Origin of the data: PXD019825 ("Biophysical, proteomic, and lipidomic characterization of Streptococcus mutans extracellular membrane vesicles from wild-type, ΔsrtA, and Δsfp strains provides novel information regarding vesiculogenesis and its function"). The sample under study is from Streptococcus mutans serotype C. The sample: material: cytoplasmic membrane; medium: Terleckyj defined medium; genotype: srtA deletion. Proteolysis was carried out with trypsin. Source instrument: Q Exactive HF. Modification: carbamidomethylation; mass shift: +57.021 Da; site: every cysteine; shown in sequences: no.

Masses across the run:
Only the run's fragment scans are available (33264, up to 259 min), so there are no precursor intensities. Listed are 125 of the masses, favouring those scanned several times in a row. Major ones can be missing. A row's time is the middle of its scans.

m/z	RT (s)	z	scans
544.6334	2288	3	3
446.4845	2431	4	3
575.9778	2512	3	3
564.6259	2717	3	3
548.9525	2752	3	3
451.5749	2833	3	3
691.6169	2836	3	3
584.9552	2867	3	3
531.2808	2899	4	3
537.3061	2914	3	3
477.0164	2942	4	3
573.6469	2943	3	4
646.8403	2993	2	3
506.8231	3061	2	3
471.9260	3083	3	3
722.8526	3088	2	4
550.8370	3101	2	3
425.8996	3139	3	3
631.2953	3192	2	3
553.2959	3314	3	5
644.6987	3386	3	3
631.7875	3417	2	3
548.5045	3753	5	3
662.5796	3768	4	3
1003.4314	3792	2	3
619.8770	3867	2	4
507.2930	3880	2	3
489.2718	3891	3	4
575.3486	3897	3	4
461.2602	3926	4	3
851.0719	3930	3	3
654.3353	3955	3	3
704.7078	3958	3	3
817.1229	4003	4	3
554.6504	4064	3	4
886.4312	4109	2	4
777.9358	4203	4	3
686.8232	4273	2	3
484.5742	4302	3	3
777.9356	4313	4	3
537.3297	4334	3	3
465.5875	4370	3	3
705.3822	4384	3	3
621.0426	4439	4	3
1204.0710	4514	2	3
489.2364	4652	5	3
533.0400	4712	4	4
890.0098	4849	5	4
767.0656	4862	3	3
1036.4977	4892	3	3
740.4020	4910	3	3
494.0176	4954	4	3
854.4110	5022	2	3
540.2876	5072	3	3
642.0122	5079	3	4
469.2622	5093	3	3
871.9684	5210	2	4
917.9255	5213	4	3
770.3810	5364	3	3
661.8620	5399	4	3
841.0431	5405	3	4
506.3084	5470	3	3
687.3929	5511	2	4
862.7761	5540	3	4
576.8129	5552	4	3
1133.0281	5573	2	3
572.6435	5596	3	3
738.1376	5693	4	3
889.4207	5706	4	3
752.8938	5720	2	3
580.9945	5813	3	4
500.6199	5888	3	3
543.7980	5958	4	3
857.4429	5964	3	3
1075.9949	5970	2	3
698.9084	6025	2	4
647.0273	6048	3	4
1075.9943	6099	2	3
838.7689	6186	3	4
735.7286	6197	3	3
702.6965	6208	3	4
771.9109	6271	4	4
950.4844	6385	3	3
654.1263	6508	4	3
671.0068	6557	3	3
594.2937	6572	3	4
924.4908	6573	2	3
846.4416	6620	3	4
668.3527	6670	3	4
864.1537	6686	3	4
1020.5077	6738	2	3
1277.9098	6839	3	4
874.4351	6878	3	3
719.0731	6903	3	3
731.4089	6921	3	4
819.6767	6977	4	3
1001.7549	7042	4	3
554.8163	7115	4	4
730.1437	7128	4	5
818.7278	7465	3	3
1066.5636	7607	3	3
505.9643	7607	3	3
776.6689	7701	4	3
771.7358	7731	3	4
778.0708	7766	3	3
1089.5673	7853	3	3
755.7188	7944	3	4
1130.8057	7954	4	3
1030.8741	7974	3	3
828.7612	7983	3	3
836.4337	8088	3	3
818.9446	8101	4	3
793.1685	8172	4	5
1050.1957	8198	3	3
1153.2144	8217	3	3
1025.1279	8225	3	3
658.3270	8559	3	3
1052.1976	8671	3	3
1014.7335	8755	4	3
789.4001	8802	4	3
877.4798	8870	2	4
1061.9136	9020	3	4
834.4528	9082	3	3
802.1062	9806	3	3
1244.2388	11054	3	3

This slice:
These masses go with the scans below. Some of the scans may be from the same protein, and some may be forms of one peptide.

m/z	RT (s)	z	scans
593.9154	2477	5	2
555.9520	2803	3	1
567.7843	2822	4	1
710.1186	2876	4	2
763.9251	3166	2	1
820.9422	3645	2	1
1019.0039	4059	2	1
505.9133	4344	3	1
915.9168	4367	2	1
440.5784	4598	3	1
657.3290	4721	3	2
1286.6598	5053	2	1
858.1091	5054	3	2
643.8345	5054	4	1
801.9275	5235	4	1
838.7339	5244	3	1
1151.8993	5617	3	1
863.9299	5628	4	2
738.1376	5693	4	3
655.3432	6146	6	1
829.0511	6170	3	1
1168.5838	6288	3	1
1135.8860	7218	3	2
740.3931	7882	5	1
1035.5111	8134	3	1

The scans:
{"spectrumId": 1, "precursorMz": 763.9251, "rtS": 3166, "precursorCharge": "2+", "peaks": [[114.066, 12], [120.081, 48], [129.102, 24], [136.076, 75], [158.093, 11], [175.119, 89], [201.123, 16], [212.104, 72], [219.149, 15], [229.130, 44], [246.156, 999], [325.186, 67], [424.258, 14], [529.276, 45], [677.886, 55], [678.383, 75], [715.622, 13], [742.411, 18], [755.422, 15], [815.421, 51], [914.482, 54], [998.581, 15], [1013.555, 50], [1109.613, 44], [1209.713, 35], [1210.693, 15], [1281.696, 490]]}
Peak annotations:
- 120.08: imm(F)
- 158.09: y1-NH3
- 175.12: y1
- 212.10: int PN
- 229.13: y2-NH3
- 246.16: y2
- 325.19: int PNL
- 424.26: int PNLV
- 529.28: y5
- 677.89: y12^2
- 678.38: b7-NH3
- 755.42: prec-NH3^2
- 815.42: y7-NH3
- 914.48: y8-NH3
- 998.58: b9
- 1013.56: y9-NH3
- 1281.70: b12
Top hit: ATPNLVVFRPADAR
Probability correct: 0.90
Competing matches: n/a
From: Transketolase (tkt, Q8DW01)

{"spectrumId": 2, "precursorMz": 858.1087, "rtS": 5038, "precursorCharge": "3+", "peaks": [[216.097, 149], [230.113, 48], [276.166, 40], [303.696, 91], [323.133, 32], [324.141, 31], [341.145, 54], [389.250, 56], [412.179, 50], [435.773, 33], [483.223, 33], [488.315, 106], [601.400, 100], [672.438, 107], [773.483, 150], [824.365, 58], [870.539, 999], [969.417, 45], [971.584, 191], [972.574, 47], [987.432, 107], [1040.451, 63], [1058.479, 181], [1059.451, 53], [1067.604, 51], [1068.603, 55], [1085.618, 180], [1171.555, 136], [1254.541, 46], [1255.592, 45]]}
Peak annotations:
- 216.10: int SQ
- 230.11: int TQ
- 276.17: y2
- 341.15: b3-H2O
- 389.25: y3
- 412.18: b4-H2O
- 435.77: y8^2
- 483.22: b5-H2O
- 488.32: y4
- 601.40: y5
- 672.44: y6
- 773.48: y7
- 824.37: b7
- 870.54: y8
- 969.42: b8-H2O
- 971.58: y9
- 987.43: b8
- 1040.45: b9-H2O
- 1058.48: b9
- 1067.60: y10-H2O
- 1068.60: y10-NH3
- 1085.62: y10
- 1171.56: b10
Top hit: ETQAAWHYALTSQNTPTALVLTR
Probability correct: 0.99
Competing matches: n/a
From: Transketolase (tkt, Q8DW01)

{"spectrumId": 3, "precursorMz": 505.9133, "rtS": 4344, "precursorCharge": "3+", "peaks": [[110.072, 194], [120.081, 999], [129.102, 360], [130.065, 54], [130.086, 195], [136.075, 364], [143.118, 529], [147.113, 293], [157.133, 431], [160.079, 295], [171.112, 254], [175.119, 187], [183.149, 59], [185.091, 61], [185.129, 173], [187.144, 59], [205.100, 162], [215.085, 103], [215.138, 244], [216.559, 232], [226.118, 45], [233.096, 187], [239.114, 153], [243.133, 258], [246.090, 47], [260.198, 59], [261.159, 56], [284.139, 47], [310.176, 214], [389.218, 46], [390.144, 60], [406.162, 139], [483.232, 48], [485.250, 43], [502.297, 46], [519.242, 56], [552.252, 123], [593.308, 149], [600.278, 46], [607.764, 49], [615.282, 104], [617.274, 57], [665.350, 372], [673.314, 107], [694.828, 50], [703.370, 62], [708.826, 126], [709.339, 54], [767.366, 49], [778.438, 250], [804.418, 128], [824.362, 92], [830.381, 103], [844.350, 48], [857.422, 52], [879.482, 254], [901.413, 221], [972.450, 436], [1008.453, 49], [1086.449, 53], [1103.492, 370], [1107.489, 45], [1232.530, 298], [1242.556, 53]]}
Peak annotations: none
Top hit: unassigned

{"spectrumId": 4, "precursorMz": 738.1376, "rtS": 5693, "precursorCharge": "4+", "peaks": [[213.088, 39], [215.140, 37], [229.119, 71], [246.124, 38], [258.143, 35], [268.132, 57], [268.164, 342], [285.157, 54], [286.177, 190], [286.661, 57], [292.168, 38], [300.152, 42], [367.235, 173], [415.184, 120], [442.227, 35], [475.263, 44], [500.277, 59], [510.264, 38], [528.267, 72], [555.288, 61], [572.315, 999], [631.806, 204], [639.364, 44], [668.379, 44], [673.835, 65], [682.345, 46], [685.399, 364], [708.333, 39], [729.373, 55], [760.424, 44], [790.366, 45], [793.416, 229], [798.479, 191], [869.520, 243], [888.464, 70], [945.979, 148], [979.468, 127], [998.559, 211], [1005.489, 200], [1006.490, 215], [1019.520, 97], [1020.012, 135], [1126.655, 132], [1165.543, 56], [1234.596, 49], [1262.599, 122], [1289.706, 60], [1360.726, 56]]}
Peak annotations:
- 258.14: int KE
- 268.16: b3-H2O
- 286.18: b3
- 286.66: y5^2
- 367.24: b4-H2O
- 415.18: int PSTE
- 475.26: y4
- 528.27: int PSTEL
- 555.29: y5-NH3
- 572.32: y5
- 668.38: y6-NH3
- 685.40: y6
- 798.48: y7
- 869.52: y8
- 888.46: y16^2
- 945.98: y17^2
- 998.56: y9
- 1019.52: y18^2
- 1126.66: y10
- 1234.60: y22^2
- 1289.71: y11
Top hit: VVSVPSTELFDEQSAAYKEAILPNSVR
Probability correct: 0.99
Competing matches: n/a
From: Transketolase (tkt, Q8DW01)

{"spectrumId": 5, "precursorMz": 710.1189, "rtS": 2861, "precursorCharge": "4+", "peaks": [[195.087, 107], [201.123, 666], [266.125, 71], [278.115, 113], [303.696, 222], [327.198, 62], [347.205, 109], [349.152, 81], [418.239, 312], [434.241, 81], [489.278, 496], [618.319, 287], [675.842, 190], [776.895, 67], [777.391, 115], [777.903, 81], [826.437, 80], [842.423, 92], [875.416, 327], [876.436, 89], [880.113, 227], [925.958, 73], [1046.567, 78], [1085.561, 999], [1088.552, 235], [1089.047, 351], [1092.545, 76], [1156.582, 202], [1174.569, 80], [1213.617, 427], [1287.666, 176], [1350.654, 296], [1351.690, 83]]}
Peak annotations:
- 195.09: int HG
- 201.12: b2
- 266.13: int HGA
- 278.12: int GYG
- 347.21: y3
- 349.15: int GYGA
- 418.24: y4
- 489.28: y5
- 618.32: y6
- 675.84: y14^2
- 875.42: y9
- 1085.56: y11
- 1088.55: y23^2
- 1089.05: y23^2+i
- 1156.58: y12
- 1213.62: y13
- 1350.65: y14
Top hit: TVIGYGAPTKGGTNAVHGAPLGAEEAAATR
Probability correct: 0.90
Competing matches: n/a
From: Transketolase (tkt, Q8DW01)

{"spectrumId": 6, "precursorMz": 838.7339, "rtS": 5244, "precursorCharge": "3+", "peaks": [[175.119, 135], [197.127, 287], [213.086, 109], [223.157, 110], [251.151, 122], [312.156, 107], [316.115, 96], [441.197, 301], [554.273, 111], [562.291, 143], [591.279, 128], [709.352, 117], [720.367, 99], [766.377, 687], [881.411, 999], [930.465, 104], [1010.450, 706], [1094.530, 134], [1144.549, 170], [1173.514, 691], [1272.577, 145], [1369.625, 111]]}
Peak annotations:
- 175.12: y1
- 197.13: int PV
- 213.09: b2
- 312.16: b3
- 316.12: int EAD
- 441.20: b4
- 554.27: b5
- 562.29: y5
- 709.35: y6
- 766.38: y7
- 881.41: y8
- 1010.45: y9
- 1144.55: b10
- 1173.51: y10
- 1272.58: y11
- 1369.63: y12
Top hit: DPVEIKEADFPVYEN[Deamidated]GFSQATR via the M+1 peak
Probability correct: 0.90
Competing matches: n/a
From: Transketolase (tkt, Q8DW01)

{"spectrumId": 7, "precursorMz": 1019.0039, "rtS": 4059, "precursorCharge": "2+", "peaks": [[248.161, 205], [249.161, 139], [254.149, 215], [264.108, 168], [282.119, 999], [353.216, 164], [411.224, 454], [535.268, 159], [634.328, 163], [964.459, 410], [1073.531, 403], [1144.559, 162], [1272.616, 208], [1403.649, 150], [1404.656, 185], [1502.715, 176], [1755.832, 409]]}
Peak annotations:
- 248.16: y2
- 254.15: int PGV
- 264.11: b3-H2O
- 282.12: b3
- 353.22: int PGVV
- 411.22: y3
- 535.27: b6
- 634.33: b7
- 964.46: b11
- 1073.53: y9
- 1144.56: y10
- 1272.62: y12
- 1403.65: y13
- 1404.66: y13+i
- 1502.72: y14
Top hit: SGHPGVVMGAAPMAYSLYTK
Probability correct: 0.90
Competing matches: n/a
From: Transketolase (tkt, Q8DW01)

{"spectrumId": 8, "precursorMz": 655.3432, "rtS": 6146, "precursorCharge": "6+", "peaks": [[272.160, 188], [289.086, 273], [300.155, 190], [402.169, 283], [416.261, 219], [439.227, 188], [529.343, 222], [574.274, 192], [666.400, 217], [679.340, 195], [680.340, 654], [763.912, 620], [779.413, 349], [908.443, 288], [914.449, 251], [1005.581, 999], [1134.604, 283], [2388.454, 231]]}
Peak annotations:
- 272.16: b3
- 416.26: y4
- 529.34: y5
- 666.40: y6
- 763.91: y14^2
- 914.45: y17^2
- 1005.58: y9
Top hit: LSALQGVPVTYVFTHDSIAVGEDGPTHEPIEHLAGLR via the M+1 peak
Probability correct: 0.60
Competing matches: n/a
From: Transketolase (tkt, Q8DW01), if the peptide is right

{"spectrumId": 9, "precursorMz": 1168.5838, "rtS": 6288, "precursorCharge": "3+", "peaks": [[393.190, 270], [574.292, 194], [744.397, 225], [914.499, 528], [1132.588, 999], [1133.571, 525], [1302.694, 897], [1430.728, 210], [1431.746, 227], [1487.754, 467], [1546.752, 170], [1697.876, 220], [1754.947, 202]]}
Peak annotations:
- 393.19: b4
- 574.29: y5
- 744.40: y7
- 914.50: y9
- 1132.59: y11
- 1302.69: y13
- 1430.73: y14
- 1487.75: y15
- 1546.75: b15
- 1697.88: y17
- 1754.95: y18
Top hit: TPGHPEYGHTVGVDVTTGPLGQGISMAVGLAQAER via the M+1 peak
Probability correct: 0.90
Competing matches: n/a
From: Transketolase (tkt, Q8DW01)

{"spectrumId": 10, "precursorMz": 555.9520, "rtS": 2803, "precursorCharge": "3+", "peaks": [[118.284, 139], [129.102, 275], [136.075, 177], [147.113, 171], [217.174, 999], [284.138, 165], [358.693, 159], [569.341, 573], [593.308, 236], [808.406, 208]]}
Peak annotations:
- 129.10: y1-H2O
- 136.08: imm(Y)
- 147.11: y1
- 284.14: int PW
- 358.69: b6^2
- 569.34: b5
- 593.31: y4
- 808.41: y6
Top hit: RVAIEM[Oxidation]AASQPWYK
Probability correct: 0.90
Competing matches: n/a
From: Transketolase (tkt, Q8DW01)

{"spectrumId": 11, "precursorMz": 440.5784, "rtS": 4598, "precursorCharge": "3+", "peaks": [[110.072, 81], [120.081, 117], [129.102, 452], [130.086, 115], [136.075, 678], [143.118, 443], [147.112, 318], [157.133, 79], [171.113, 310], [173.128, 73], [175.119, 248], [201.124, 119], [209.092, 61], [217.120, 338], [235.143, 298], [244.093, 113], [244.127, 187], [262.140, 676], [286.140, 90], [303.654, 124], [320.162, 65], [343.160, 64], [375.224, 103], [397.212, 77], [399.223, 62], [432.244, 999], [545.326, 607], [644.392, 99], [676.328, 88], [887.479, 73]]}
Peak annotations:
- 129.10: y1-H2O
- 130.09: y1-NH3
- 136.08: imm(Y)
- 143.12: int GL-CO
- 147.11: y1
- 171.11: int GL
- 235.14: a2
- 244.09: int DGA
- 244.13: y2-H2O
- 262.14: y2
- 286.14: int GLD
- 320.16: b3
- 343.16: int GLDG
- 375.22: y3
- 399.22: int IGID
- 432.24: y4
- 545.33: y5
- 644.39: y6
- 676.33: b7
- 887.48: y9
Top hit: YVGLDGAVIGIDK
Probability correct: 0.99
Competing matches: n/a
From: Transketolase (tkt, Q8DW01)

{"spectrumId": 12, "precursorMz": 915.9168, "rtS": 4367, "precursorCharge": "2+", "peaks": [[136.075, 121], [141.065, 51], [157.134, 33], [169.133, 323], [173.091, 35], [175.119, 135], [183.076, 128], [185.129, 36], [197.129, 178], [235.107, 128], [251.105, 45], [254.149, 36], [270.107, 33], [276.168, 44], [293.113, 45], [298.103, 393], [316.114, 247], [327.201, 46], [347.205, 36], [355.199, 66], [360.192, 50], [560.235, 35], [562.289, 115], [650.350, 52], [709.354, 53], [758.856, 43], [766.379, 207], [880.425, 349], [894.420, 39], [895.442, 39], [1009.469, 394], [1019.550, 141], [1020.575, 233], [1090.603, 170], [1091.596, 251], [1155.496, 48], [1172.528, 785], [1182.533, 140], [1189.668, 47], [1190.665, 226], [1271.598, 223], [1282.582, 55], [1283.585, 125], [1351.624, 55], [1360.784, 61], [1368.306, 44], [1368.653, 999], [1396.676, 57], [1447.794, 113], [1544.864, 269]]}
Peak annotations:
- 136.08: imm(Y)
- 169.13: int PV-CO
- 173.09: a2
- 175.12: y1
- 183.08: b2-H2O
- 197.13: int PV
- 235.11: int FS
- 276.17: y2
- 293.11: int YE
- 298.10: b3-H2O
- 316.11: b3
- 347.21: y3
- 360.19: int PVY
- 560.24: b5
- 562.29: y5
- 709.35: y6
- 766.38: y7
- 880.43: y8
- 1009.47: y9
- 1155.50: y10-NH3
- 1172.53: y10
- 1271.60: y11
- 1351.62: y12-NH3
- 1368.65: y12
Top hit: EADFPVYENGFSQATR
Probability correct: 0.99
Competing matches: n/a
From: Transketolase (tkt, Q8DW01)

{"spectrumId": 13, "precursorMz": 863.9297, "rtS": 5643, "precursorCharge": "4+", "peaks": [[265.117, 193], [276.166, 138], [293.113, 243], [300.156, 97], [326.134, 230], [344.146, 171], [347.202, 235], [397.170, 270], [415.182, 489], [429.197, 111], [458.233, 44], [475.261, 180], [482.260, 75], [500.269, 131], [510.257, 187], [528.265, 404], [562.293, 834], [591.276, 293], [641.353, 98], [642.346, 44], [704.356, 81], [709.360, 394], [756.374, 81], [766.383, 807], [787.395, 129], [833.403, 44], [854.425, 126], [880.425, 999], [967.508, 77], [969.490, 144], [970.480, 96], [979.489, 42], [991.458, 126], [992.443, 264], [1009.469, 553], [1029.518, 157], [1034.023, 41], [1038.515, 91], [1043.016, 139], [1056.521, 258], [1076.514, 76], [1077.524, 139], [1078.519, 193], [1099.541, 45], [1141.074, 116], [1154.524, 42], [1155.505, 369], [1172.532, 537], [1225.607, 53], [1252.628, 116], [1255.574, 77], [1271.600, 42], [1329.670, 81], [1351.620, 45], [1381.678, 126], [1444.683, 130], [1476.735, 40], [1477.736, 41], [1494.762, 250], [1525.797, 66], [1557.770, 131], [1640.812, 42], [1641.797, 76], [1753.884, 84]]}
Relative to scan 12, this peptide measures about 1621.87 Da heavier. Shared peaks include scan 12's y3, y5, y6, y7, y8, y9, y10 and y11.
Peak annotations:
- 265.12: int YE-CO
- 276.17: y2
- 293.11: int YE
- 300.16: int DAI
- 326.13: b3-H2O
- 344.15: b3
- 347.20: y3
- 397.17: b4-H2O
- 415.18: b4
- 458.23: y4-NH3
- 475.26: y4
- 500.27: a5
- 510.26: b5-H2O
- 528.27: b5
- 562.29: y5
- 641.35: b6
- 709.36: y6
- 756.37: b7
- 766.38: y7
- 880.43: y8
- 969.49: b18^2
- 991.46: y9-H2O
- 992.44: y9-NH3
- 1009.47: y9
- 1034.02: b19-H2O^2
- 1038.52: b10-H2O
- 1043.02: b19^2
- 1056.52: b10
- 1141.07: b21^2
- 1154.52: y10-H2O
- 1155.51: y10-NH3
- 1172.53: y10
- 1252.63: b12
- 1271.60: y11
- 1351.62: y12-NH3
- 1381.68: b13
- 1477.74: b14-NH3
- 1494.76: b14
Top hit: EVDAIIDGKDPVEIKEADFPVYENGFSQATR
Probability correct: 0.99
Competing matches: n/a
From: Transketolase (tkt, Q8DW01)

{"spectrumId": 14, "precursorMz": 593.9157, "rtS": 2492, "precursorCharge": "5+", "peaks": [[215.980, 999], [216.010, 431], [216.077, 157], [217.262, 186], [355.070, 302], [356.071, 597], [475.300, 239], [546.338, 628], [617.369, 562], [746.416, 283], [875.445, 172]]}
Relative to scan 5, the neutral mass is about 128.10 Da heavier. Shifted by that mass: that scan's y3 to 475.30 (y4 here), y4 to 546.34 (y5 here), y5 to 617.37 (y6 here), y6 to 746.42 (y7 here).
Peak annotations:
- 475.30: y4
- 546.34: y5
- 617.37: y6
- 746.42: y7
- 875.45: y8
Top hit: TVIGYGAPTKGGTNAVHGAPLGAEEAAATRK
Probability correct: 0.60
Competing matches: n/a
From: Transketolase (tkt, Q8DW01), if the peptide is right

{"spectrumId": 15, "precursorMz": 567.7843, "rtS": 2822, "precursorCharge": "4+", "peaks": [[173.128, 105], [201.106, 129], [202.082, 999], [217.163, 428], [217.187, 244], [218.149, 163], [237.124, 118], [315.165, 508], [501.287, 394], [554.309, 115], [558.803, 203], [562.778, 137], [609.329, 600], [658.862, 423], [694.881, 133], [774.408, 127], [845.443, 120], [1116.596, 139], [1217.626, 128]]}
Peak annotations:
- 562.78: b12^2
- 774.41: y6
- 845.44: y7
Top hit: SKSGHPGVVM[Oxidation]GAAPMAYSLYTK
Probability correct: 0.55
Competing matches: n/a
From: Transketolase (tkt, Q8DW01), if the peptide is right

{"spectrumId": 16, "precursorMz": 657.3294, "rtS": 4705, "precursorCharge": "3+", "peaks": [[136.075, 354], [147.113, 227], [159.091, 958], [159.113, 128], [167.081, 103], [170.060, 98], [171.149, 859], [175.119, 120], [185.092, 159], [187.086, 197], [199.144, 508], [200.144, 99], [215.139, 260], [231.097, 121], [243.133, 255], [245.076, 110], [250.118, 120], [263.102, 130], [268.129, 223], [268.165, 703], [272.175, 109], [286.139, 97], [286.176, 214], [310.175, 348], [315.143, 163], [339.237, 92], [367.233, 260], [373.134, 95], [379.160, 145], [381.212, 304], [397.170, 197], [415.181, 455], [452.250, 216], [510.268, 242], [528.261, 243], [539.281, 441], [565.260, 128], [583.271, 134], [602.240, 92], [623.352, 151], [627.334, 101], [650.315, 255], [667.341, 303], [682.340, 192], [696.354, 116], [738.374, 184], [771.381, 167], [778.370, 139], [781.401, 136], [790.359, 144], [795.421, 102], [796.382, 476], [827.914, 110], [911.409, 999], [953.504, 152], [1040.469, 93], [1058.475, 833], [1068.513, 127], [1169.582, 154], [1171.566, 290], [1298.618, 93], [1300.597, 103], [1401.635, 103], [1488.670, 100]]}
Peak annotations:
- 136.08: imm(Y)
- 147.11: y1
- 167.08: int PS-H2O
- 171.15: a2
- 185.09: int PS
- 199.14: b2
- 215.14: int EL-CO
- 231.10: int TE
- 243.13: int EL
- 245.08: int DE
- 263.10: int FD
- 268.13: int PST-H2O
- 268.17: b3-H2O
- 286.14: int PST
- 286.18: b3
- 310.18: y2
- 367.23: b4-H2O
- 373.13: int DEQ
- 381.21: y3
- 415.18: int PSTE
- 452.25: y4
- 539.28: y5
- 650.32: y6-NH3
- 667.34: y6
- 778.37: y7-H2O
- 781.40: b8-H2O
- 796.38: y7
- 911.41: y8
- 1040.47: y9-H2O
- 1058.48: y9
- 1171.57: y10
- 1300.60: y11
- 1488.67: y13
Top hit: VVSVPSTELFDEQSAAYK
Probability correct: 0.99
Competing matches: n/a
From: Transketolase (tkt, Q8DW01)
Probably mixed in: GAWLELETDSKDIAYTR/3 at m/z 656.66, with y1 175.12, b3 315.14, y4 510.27, y5 623.35, y6 738.37, y8 953.50, y10 1169.58, y11 1298.62

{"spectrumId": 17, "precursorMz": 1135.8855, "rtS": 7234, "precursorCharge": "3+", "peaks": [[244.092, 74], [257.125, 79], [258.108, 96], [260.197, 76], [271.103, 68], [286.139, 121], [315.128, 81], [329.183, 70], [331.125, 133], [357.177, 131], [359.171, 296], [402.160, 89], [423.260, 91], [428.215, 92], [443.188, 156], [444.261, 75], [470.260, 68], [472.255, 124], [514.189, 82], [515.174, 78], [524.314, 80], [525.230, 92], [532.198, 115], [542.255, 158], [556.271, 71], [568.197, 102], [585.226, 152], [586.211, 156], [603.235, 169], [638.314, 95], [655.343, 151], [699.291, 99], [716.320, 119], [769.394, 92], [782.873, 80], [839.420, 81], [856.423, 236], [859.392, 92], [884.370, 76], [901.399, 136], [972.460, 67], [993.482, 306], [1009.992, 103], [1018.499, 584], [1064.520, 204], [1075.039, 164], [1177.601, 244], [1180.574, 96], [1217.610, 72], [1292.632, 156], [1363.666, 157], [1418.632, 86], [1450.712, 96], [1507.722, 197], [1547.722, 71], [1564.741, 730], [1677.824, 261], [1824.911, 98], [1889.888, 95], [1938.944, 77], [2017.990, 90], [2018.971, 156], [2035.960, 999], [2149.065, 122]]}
Peak annotations:
- 244.09: int QD
- 257.13: int NAA
- 258.11: int AAD
- 260.20: y2
- 271.10: b3-H2O
- 286.14: int ADV
- 315.13: int QDA
- 331.13: int SQD
- 357.18: int AADV
- 359.17: int PNF
- 402.16: int SQDA
- 423.26: y3
- 428.22: int QDAI
- 472.26: int LPNF
- 514.19: b5-H2O
- 515.17: b5-NH3
- 524.31: y4
- 532.20: b5
- 585.23: b6-H2O
- 586.21: b6-NH3
- 603.24: b6
- 638.31: y5-NH3
- 655.34: y5
- 699.29: b7-NH3
- 716.32: b7
- 769.39: y6
- 782.87: y15^2
- 839.42: y16^2
- 856.42: y7
- 884.37: b9-NH3
- 901.40: b9
- 993.48: y8
- 1009.99: y19-NH3^2
- 1018.50: y19^2
- 1064.52: y9
- 1075.04: y20^2
- 1177.60: y10
- 1217.61: y23^2
- 1292.63: y11
- 1363.67: y12
- 1450.71: y13
- 1507.72: y14
- 1547.72: y15-NH3
- 1564.74: y15
- 1677.82: y16
- 1824.91: y17
- 1938.94: y18
- 2017.99: y19-H2O
- 2018.97: y19-NH3
- 2149.07: y20
Top hit: NSSQDAINAAADVLPNFLGGSADLAHSNMTYIK
Probability correct: 0.99
Competing matches: n/a
From: Transketolase (tkt, Q8DW01)

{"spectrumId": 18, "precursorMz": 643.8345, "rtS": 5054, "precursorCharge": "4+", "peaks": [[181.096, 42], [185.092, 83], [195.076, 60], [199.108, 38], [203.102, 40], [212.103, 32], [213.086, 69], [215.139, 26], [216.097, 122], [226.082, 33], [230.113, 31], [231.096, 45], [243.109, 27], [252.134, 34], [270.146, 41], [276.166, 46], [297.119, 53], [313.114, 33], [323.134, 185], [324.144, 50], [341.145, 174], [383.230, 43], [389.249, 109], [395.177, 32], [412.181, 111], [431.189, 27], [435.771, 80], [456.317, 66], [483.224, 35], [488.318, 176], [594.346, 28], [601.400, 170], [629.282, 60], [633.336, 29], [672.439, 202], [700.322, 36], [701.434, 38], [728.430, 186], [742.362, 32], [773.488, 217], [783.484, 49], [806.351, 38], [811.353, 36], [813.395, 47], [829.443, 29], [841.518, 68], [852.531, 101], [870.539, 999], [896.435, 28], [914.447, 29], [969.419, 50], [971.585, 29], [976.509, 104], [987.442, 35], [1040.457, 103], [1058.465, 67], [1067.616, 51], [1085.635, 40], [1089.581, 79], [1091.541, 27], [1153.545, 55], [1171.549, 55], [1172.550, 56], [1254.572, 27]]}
The same neutral mass as scan 2, in a different charge state and at about the same time. Recurring here: that scan's y4, y5, y6, y7, y8, y8^2, y9 and y10.
Peak annotations:
- 181.10: int TP-H2O
- 199.11: int TP
- 203.10: a2
- 212.10: int TQ-H2O
- 213.09: b2-H2O
- 215.14: int LT
- 216.10: int SQ
- 230.11: int TQ
- 231.10: b2
- 243.11: int QN
- 252.13: int PTA-H2O
- 270.15: int PTA
- 276.17: y2
- 324.14: int WH
- 341.15: b3-H2O
- 383.23: int PTAL
- 389.25: y3
- 412.18: b4-H2O
- 431.19: int TSQN
- 435.77: y8^2
- 483.22: b5-H2O
- 488.32: y4
- 601.40: y5
- 672.44: y6
- 773.49: y7
- 806.35: b7-H2O
- 852.53: y8-H2O
- 870.54: y8
- 969.42: b8-H2O
- 971.59: y9
- 1040.46: b9-H2O
- 1058.47: b9
- 1067.62: y10-H2O
- 1085.64: y10
- 1153.55: b10-H2O
- 1171.55: b10
- 1172.55: b10+i
Top hit: ETQAAWHYALTSQNTPTALVLTR
Probability correct: 0.99
Competing matches: n/a
From: Transketolase (tkt, Q8DW01)

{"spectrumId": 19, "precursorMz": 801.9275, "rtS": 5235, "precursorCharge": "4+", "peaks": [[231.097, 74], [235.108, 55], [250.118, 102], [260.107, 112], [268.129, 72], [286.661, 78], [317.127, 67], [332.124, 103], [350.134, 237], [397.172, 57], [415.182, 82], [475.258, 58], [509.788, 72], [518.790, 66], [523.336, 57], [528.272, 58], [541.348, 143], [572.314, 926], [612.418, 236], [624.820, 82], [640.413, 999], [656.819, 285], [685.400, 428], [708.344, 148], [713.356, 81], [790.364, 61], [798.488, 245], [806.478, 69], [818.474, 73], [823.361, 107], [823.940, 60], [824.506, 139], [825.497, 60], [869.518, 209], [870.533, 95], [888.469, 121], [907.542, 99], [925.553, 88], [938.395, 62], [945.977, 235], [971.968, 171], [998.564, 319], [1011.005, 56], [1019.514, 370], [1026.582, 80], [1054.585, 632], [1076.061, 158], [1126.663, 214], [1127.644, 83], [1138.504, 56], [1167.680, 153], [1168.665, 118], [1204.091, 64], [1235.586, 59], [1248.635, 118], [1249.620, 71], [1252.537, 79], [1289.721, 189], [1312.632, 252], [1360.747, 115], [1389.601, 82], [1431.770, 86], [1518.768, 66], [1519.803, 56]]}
Relative to scan 4, this peptide measures about 255.16 Da heavier. Recurring here: scan 4's y7, y8, y9, y10, y11, y16^2, y17^2 and y18^2. Moved by the same mass: that scan's b3 to 541.35 (b5 here).
Peak annotations:
- 231.10: int TE
- 235.11: int AY
- 286.66: y5^2
- 415.18: int PSTE
- 475.26: y4
- 518.79: b10-H2O^2
- 523.34: b5-H2O
- 541.35: b5
- 572.31: y5
- 612.42: a6
- 640.41: b6
- 685.40: y6
- 798.49: y7
- 806.48: b8-H2O
- 823.94: y15^2
- 824.51: b8
- 869.52: y8
- 888.47: y16^2
- 907.54: b9-H2O
- 925.55: b9
- 945.98: y17^2
- 998.56: y9
- 1011.01: y18-NH3^2
- 1019.51: y18^2
- 1054.59: b10
- 1076.06: y19^2
- 1126.66: y10
- 1167.68: b11
- 1204.09: b22^2
- 1289.72: y11
- 1360.75: y12
- 1431.77: y13
Top hit: VRVVSVPSTELFDEQSAAYKEAILPNSVR
Probability correct: 0.99
Competing matches: n/a
From: Transketolase (tkt, Q8DW01)

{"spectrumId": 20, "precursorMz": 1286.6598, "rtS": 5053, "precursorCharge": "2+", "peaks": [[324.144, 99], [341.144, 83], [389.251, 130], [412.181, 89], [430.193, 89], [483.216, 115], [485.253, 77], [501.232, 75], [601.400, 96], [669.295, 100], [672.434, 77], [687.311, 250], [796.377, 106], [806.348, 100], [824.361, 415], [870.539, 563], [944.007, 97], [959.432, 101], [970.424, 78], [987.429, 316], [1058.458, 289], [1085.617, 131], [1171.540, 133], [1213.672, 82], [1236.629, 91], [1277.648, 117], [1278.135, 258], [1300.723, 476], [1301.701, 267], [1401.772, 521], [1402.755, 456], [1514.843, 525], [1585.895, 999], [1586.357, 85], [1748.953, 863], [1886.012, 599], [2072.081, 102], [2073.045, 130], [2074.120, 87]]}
The same neutral mass as scan 2, in a different charge state and at about the same time. Recurring here: scan 2's b8, b9, b10, y3, y5, y6, y8 and y10.
Peak annotations:
- 324.14: int WH
- 341.14: b3-H2O
- 389.25: y3
- 412.18: b4-H2O
- 430.19: b4
- 483.22: b5-H2O
- 485.25: int HYAL
- 501.23: b5
- 601.40: y5
- 669.30: b6-H2O
- 672.43: y6
- 687.31: b6
- 796.38: a7
- 806.35: b7-H2O
- 824.36: b7
- 870.54: y8
- 959.43: a8
- 970.42: b8-NH3
- 987.43: b8
- 1058.46: b9
- 1085.62: y10
- 1171.54: b10
- 1213.67: y11
- 1277.65: prec-H2O^2
- 1278.14: prec-NH3^2
- 1300.72: y12
- 1401.77: y13
- 1514.84: y14
- 1585.90: y15
- 1748.95: y16
- 1886.01: y17
- 2072.08: y18
Top hit: ETQAAWHYALTSQNTPTALVLTR
Probability correct: 0.99
Competing matches: n/a
From: Transketolase (tkt, Q8DW01)

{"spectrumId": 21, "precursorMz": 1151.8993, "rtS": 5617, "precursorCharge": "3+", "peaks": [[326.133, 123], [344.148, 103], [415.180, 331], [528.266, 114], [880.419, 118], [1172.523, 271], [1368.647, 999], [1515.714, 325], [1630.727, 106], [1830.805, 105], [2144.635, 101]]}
Peak annotations:
- 326.13: b3-H2O
- 344.15: b3
- 415.18: b4
- 528.27: b5
- 880.42: y8
- 1172.52: y10
- 1368.65: y12
- 1515.71: y13
- 1630.73: y14
- 1830.81: y16
Top hit: EVDAIIDGKDPVEIKEADFPVYENGFSQATR via the M+1 peak
Probability correct: 0.90
Competing matches: n/a
From: Transketolase (tkt, Q8DW01)

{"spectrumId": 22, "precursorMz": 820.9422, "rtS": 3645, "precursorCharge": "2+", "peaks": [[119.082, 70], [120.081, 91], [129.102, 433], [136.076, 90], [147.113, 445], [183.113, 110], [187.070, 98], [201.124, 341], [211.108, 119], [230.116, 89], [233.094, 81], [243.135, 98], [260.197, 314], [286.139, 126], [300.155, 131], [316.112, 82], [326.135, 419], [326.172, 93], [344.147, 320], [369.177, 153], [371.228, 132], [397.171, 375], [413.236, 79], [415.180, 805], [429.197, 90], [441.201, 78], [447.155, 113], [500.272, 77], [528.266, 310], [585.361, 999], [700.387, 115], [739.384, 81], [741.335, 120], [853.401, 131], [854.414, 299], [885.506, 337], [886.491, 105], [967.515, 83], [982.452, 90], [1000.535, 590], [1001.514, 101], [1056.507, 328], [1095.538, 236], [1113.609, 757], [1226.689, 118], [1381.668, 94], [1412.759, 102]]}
Against scan 13, the neutral mass is about 1811.82 Da lighter. Recurring here: scan 13's b3, b4, b5, b10 and b13.
Peak annotations:
- 129.10: y1-H2O
- 147.11: y1
- 187.07: int DA
- 201.12: a2
- 211.11: b2-H2O
- 243.14: int EI
- 260.20: y2
- 286.14: int VDA
- 300.16: int DAI
- 326.14: b3-H2O
- 326.17: int PVE
- 344.15: b3
- 371.23: y3-H2O
- 397.17: b4-H2O
- 413.24: int DAII
- 415.18: b4
- 441.20: int DPVE
- 500.27: a5
- 528.27: b5
- 585.36: y5
- 700.39: y6
- 739.38: b14-NH3^2
- 885.51: y8
- 1000.54: y9
- 1056.51: b10
- 1113.61: y10
- 1226.69: y11
- 1381.67: b13
- 1412.76: y13
Top hit: EVDAIIDGKDPVEIK
Probability correct: 0.99
Competing matches: n/a
From: Transketolase (tkt, Q8DW01)

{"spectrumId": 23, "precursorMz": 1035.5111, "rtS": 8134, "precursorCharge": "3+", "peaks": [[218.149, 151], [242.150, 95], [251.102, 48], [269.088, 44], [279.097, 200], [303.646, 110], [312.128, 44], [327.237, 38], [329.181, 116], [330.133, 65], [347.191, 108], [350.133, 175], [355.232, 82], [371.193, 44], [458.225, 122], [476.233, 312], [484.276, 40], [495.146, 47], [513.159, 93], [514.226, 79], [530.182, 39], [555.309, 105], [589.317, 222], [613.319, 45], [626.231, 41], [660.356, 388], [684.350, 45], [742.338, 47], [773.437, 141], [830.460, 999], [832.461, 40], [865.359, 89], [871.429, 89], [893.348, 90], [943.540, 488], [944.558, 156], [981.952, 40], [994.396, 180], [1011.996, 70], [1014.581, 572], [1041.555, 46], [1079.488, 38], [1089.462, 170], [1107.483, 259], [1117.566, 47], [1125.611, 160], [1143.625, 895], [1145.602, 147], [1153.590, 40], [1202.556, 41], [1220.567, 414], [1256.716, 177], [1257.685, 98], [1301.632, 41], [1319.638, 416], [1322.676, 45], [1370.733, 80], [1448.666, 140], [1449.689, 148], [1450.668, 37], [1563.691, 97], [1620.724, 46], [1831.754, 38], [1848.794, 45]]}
Peak annotations:
- 218.15: y2
- 242.15: int AIG
- 251.10: a2
- 279.10: b2
- 329.18: y3-H2O
- 347.19: y3
- 350.13: b3
- 355.23: int AIGL
- 371.19: int EAIG
- 458.23: y4-H2O
- 476.23: y4
- 589.32: y5
- 660.36: y6
- 773.44: y7
- 830.46: y8
- 865.36: a7
- 893.35: b7
- 943.54: y9
- 994.40: b8
- 1014.58: y10
- 1079.49: a9
- 1089.46: b9-H2O
- 1107.48: b9
- 1125.61: y11-H2O
- 1143.63: y11
- 1202.56: b10-H2O
- 1220.57: b10
- 1256.72: y12
- 1301.63: b11-H2O
- 1319.64: b11
- 1370.73: y13
- 1448.67: b12
- 1563.69: b13
- 1620.72: b14
- 1848.79: b16
Top hit: YDAYGWHTILVEDGNNIEAIGLAIEEAK
Probability correct: 0.99
Competing matches: n/a
From: Transketolase (tkt, Q8DW01)

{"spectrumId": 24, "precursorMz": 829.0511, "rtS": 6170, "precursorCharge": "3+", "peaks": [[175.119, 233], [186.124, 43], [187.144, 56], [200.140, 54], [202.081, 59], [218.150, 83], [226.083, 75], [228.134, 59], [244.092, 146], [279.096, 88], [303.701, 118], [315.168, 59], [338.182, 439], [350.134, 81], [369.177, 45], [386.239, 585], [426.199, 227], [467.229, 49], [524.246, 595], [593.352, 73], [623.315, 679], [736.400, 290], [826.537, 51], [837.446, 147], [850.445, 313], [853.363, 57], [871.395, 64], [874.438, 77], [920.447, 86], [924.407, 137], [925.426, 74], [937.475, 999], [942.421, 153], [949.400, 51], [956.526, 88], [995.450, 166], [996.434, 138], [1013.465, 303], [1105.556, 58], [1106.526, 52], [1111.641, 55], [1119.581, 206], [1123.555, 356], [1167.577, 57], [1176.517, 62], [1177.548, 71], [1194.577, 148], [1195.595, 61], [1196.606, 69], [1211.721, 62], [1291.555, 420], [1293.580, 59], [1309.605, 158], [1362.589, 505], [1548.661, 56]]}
Peak annotations:
- 175.12: y1
- 200.14: int NL-CO
- 202.08: int SN
- 226.08: b2-H2O
- 228.13: int NL
- 244.09: b2
- 279.10: int YD
- 315.17: a3
- 338.18: y2
- 350.13: int AYD
- 467.23: y3
- 524.25: y4
- 623.32: y5
- 736.40: y6
- 850.45: y7
- 871.40: b8
- 920.45: y8-NH3
- 937.48: y8
- 942.42: b9
- 995.45: b10-H2O
- 996.43: b10-NH3
- 1013.47: b10
- 1106.53: y9-NH3
- 1123.56: y9
- 1176.52: b11
- 1291.56: b12
- 1309.61: y11
- 1362.59: b13
- 1548.66: b14
Top hit: ENVADRGEAAYDAWSNLVGEYR
Probability correct: 0.99
Competing matches: n/a
From: Transketolase (tkt, Q8DW01)

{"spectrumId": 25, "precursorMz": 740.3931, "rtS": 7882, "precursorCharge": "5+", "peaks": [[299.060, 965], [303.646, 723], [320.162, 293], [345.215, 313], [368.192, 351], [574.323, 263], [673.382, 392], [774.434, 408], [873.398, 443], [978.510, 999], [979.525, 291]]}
Peak annotations:
- 320.16: b3
- 368.19: int PAAQ
- 574.32: y5
- 673.38: y6
- 774.43: y7
- 978.51: y9
Top hit: YVGLDGAVIGIDKFGASAPAAQVIENYGFTVDNVVK
Probability correct: 0.60
Competing matches: n/a
From: Transketolase (tkt, Q8DW01), if the peptide is right

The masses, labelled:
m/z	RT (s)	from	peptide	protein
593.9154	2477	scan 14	TVIGYGAPTKGGTNAVHGAPLGAEEAAATRK (uncertain)	tkt, if the peptide is right
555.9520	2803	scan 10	RVAIEM[Oxidation]AASQPWYK	tkt
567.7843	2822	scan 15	SKSGHPGVVM[Oxidation]GAAPMAYSLYTK (uncertain)	tkt, if the peptide is right
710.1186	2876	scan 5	TVIGYGAPTKGGTNAVHGAPLGAEEAAATR	tkt
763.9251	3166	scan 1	ATPNLVVFRPADAR	tkt
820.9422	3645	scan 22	EVDAIIDGKDPVEIK	tkt
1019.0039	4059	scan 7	SGHPGVVMGAAPMAYSLYTK	tkt
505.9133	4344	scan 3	unlabelled	-
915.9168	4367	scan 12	EADFPVYENGFSQATR	tkt
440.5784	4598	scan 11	YVGLDGAVIGIDK	tkt
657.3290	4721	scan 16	VVSVPSTELFDEQSAAYK	tkt
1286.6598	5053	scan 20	ETQAAWHYALTSQNTPTALVLTR	tkt
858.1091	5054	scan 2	ETQAAWHYALTSQNTPTALVLTR	tkt
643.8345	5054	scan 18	ETQAAWHYALTSQNTPTALVLTR	tkt
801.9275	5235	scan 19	VRVVSVPSTELFDEQSAAYKEAILPNSVR	tkt
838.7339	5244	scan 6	DPVEIKEADFPVYEN[Deamidated]GFSQATR via the M+1 peak	tkt
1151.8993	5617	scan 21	EVDAIIDGKDPVEIKEADFPVYENGFSQATR via the M+1 peak	tkt
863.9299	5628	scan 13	EVDAIIDGKDPVEIKEADFPVYENGFSQATR	tkt
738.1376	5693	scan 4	VVSVPSTELFDEQSAAYKEAILPNSVR	tkt
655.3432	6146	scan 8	LSALQGVPVTYVFTHDSIAVGEDGPTHEPIEHLAGLR via the M+1 peak (uncertain)	tkt, if the peptide is right
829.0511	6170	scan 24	ENVADRGEAAYDAWSNLVGEYR	tkt
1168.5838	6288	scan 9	TPGHPEYGHTVGVDVTTGPLGQGISMAVGLAQAER via the M+1 peak	tkt
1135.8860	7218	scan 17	NSSQDAINAAADVLPNFLGGSADLAHSNMTYIK	tkt
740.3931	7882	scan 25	YVGLDGAVIGIDKFGASAPAAQVIENYGFTVDNVVK (uncertain)	tkt, if the peptide is right
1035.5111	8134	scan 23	YDAYGWHTILVEDGNNIEAIGLAIEEAK	tkt

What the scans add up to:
- Scans 1, 2, 4, 5, 6, 7, 9, 10, 11, 12, 13, 16, 17, 18, 19, 20, 21, 22, 23 and 24: 17 peptides of Transketolase (tkt, Q8DW01). These scans cover residues 22-41, 96-130, 204-231, 243-272, 294-315, 324-387, 481-517, 573-601 and 603-629 of its 658 residues. Scans 8, 14, 15 and 25 may belong here too.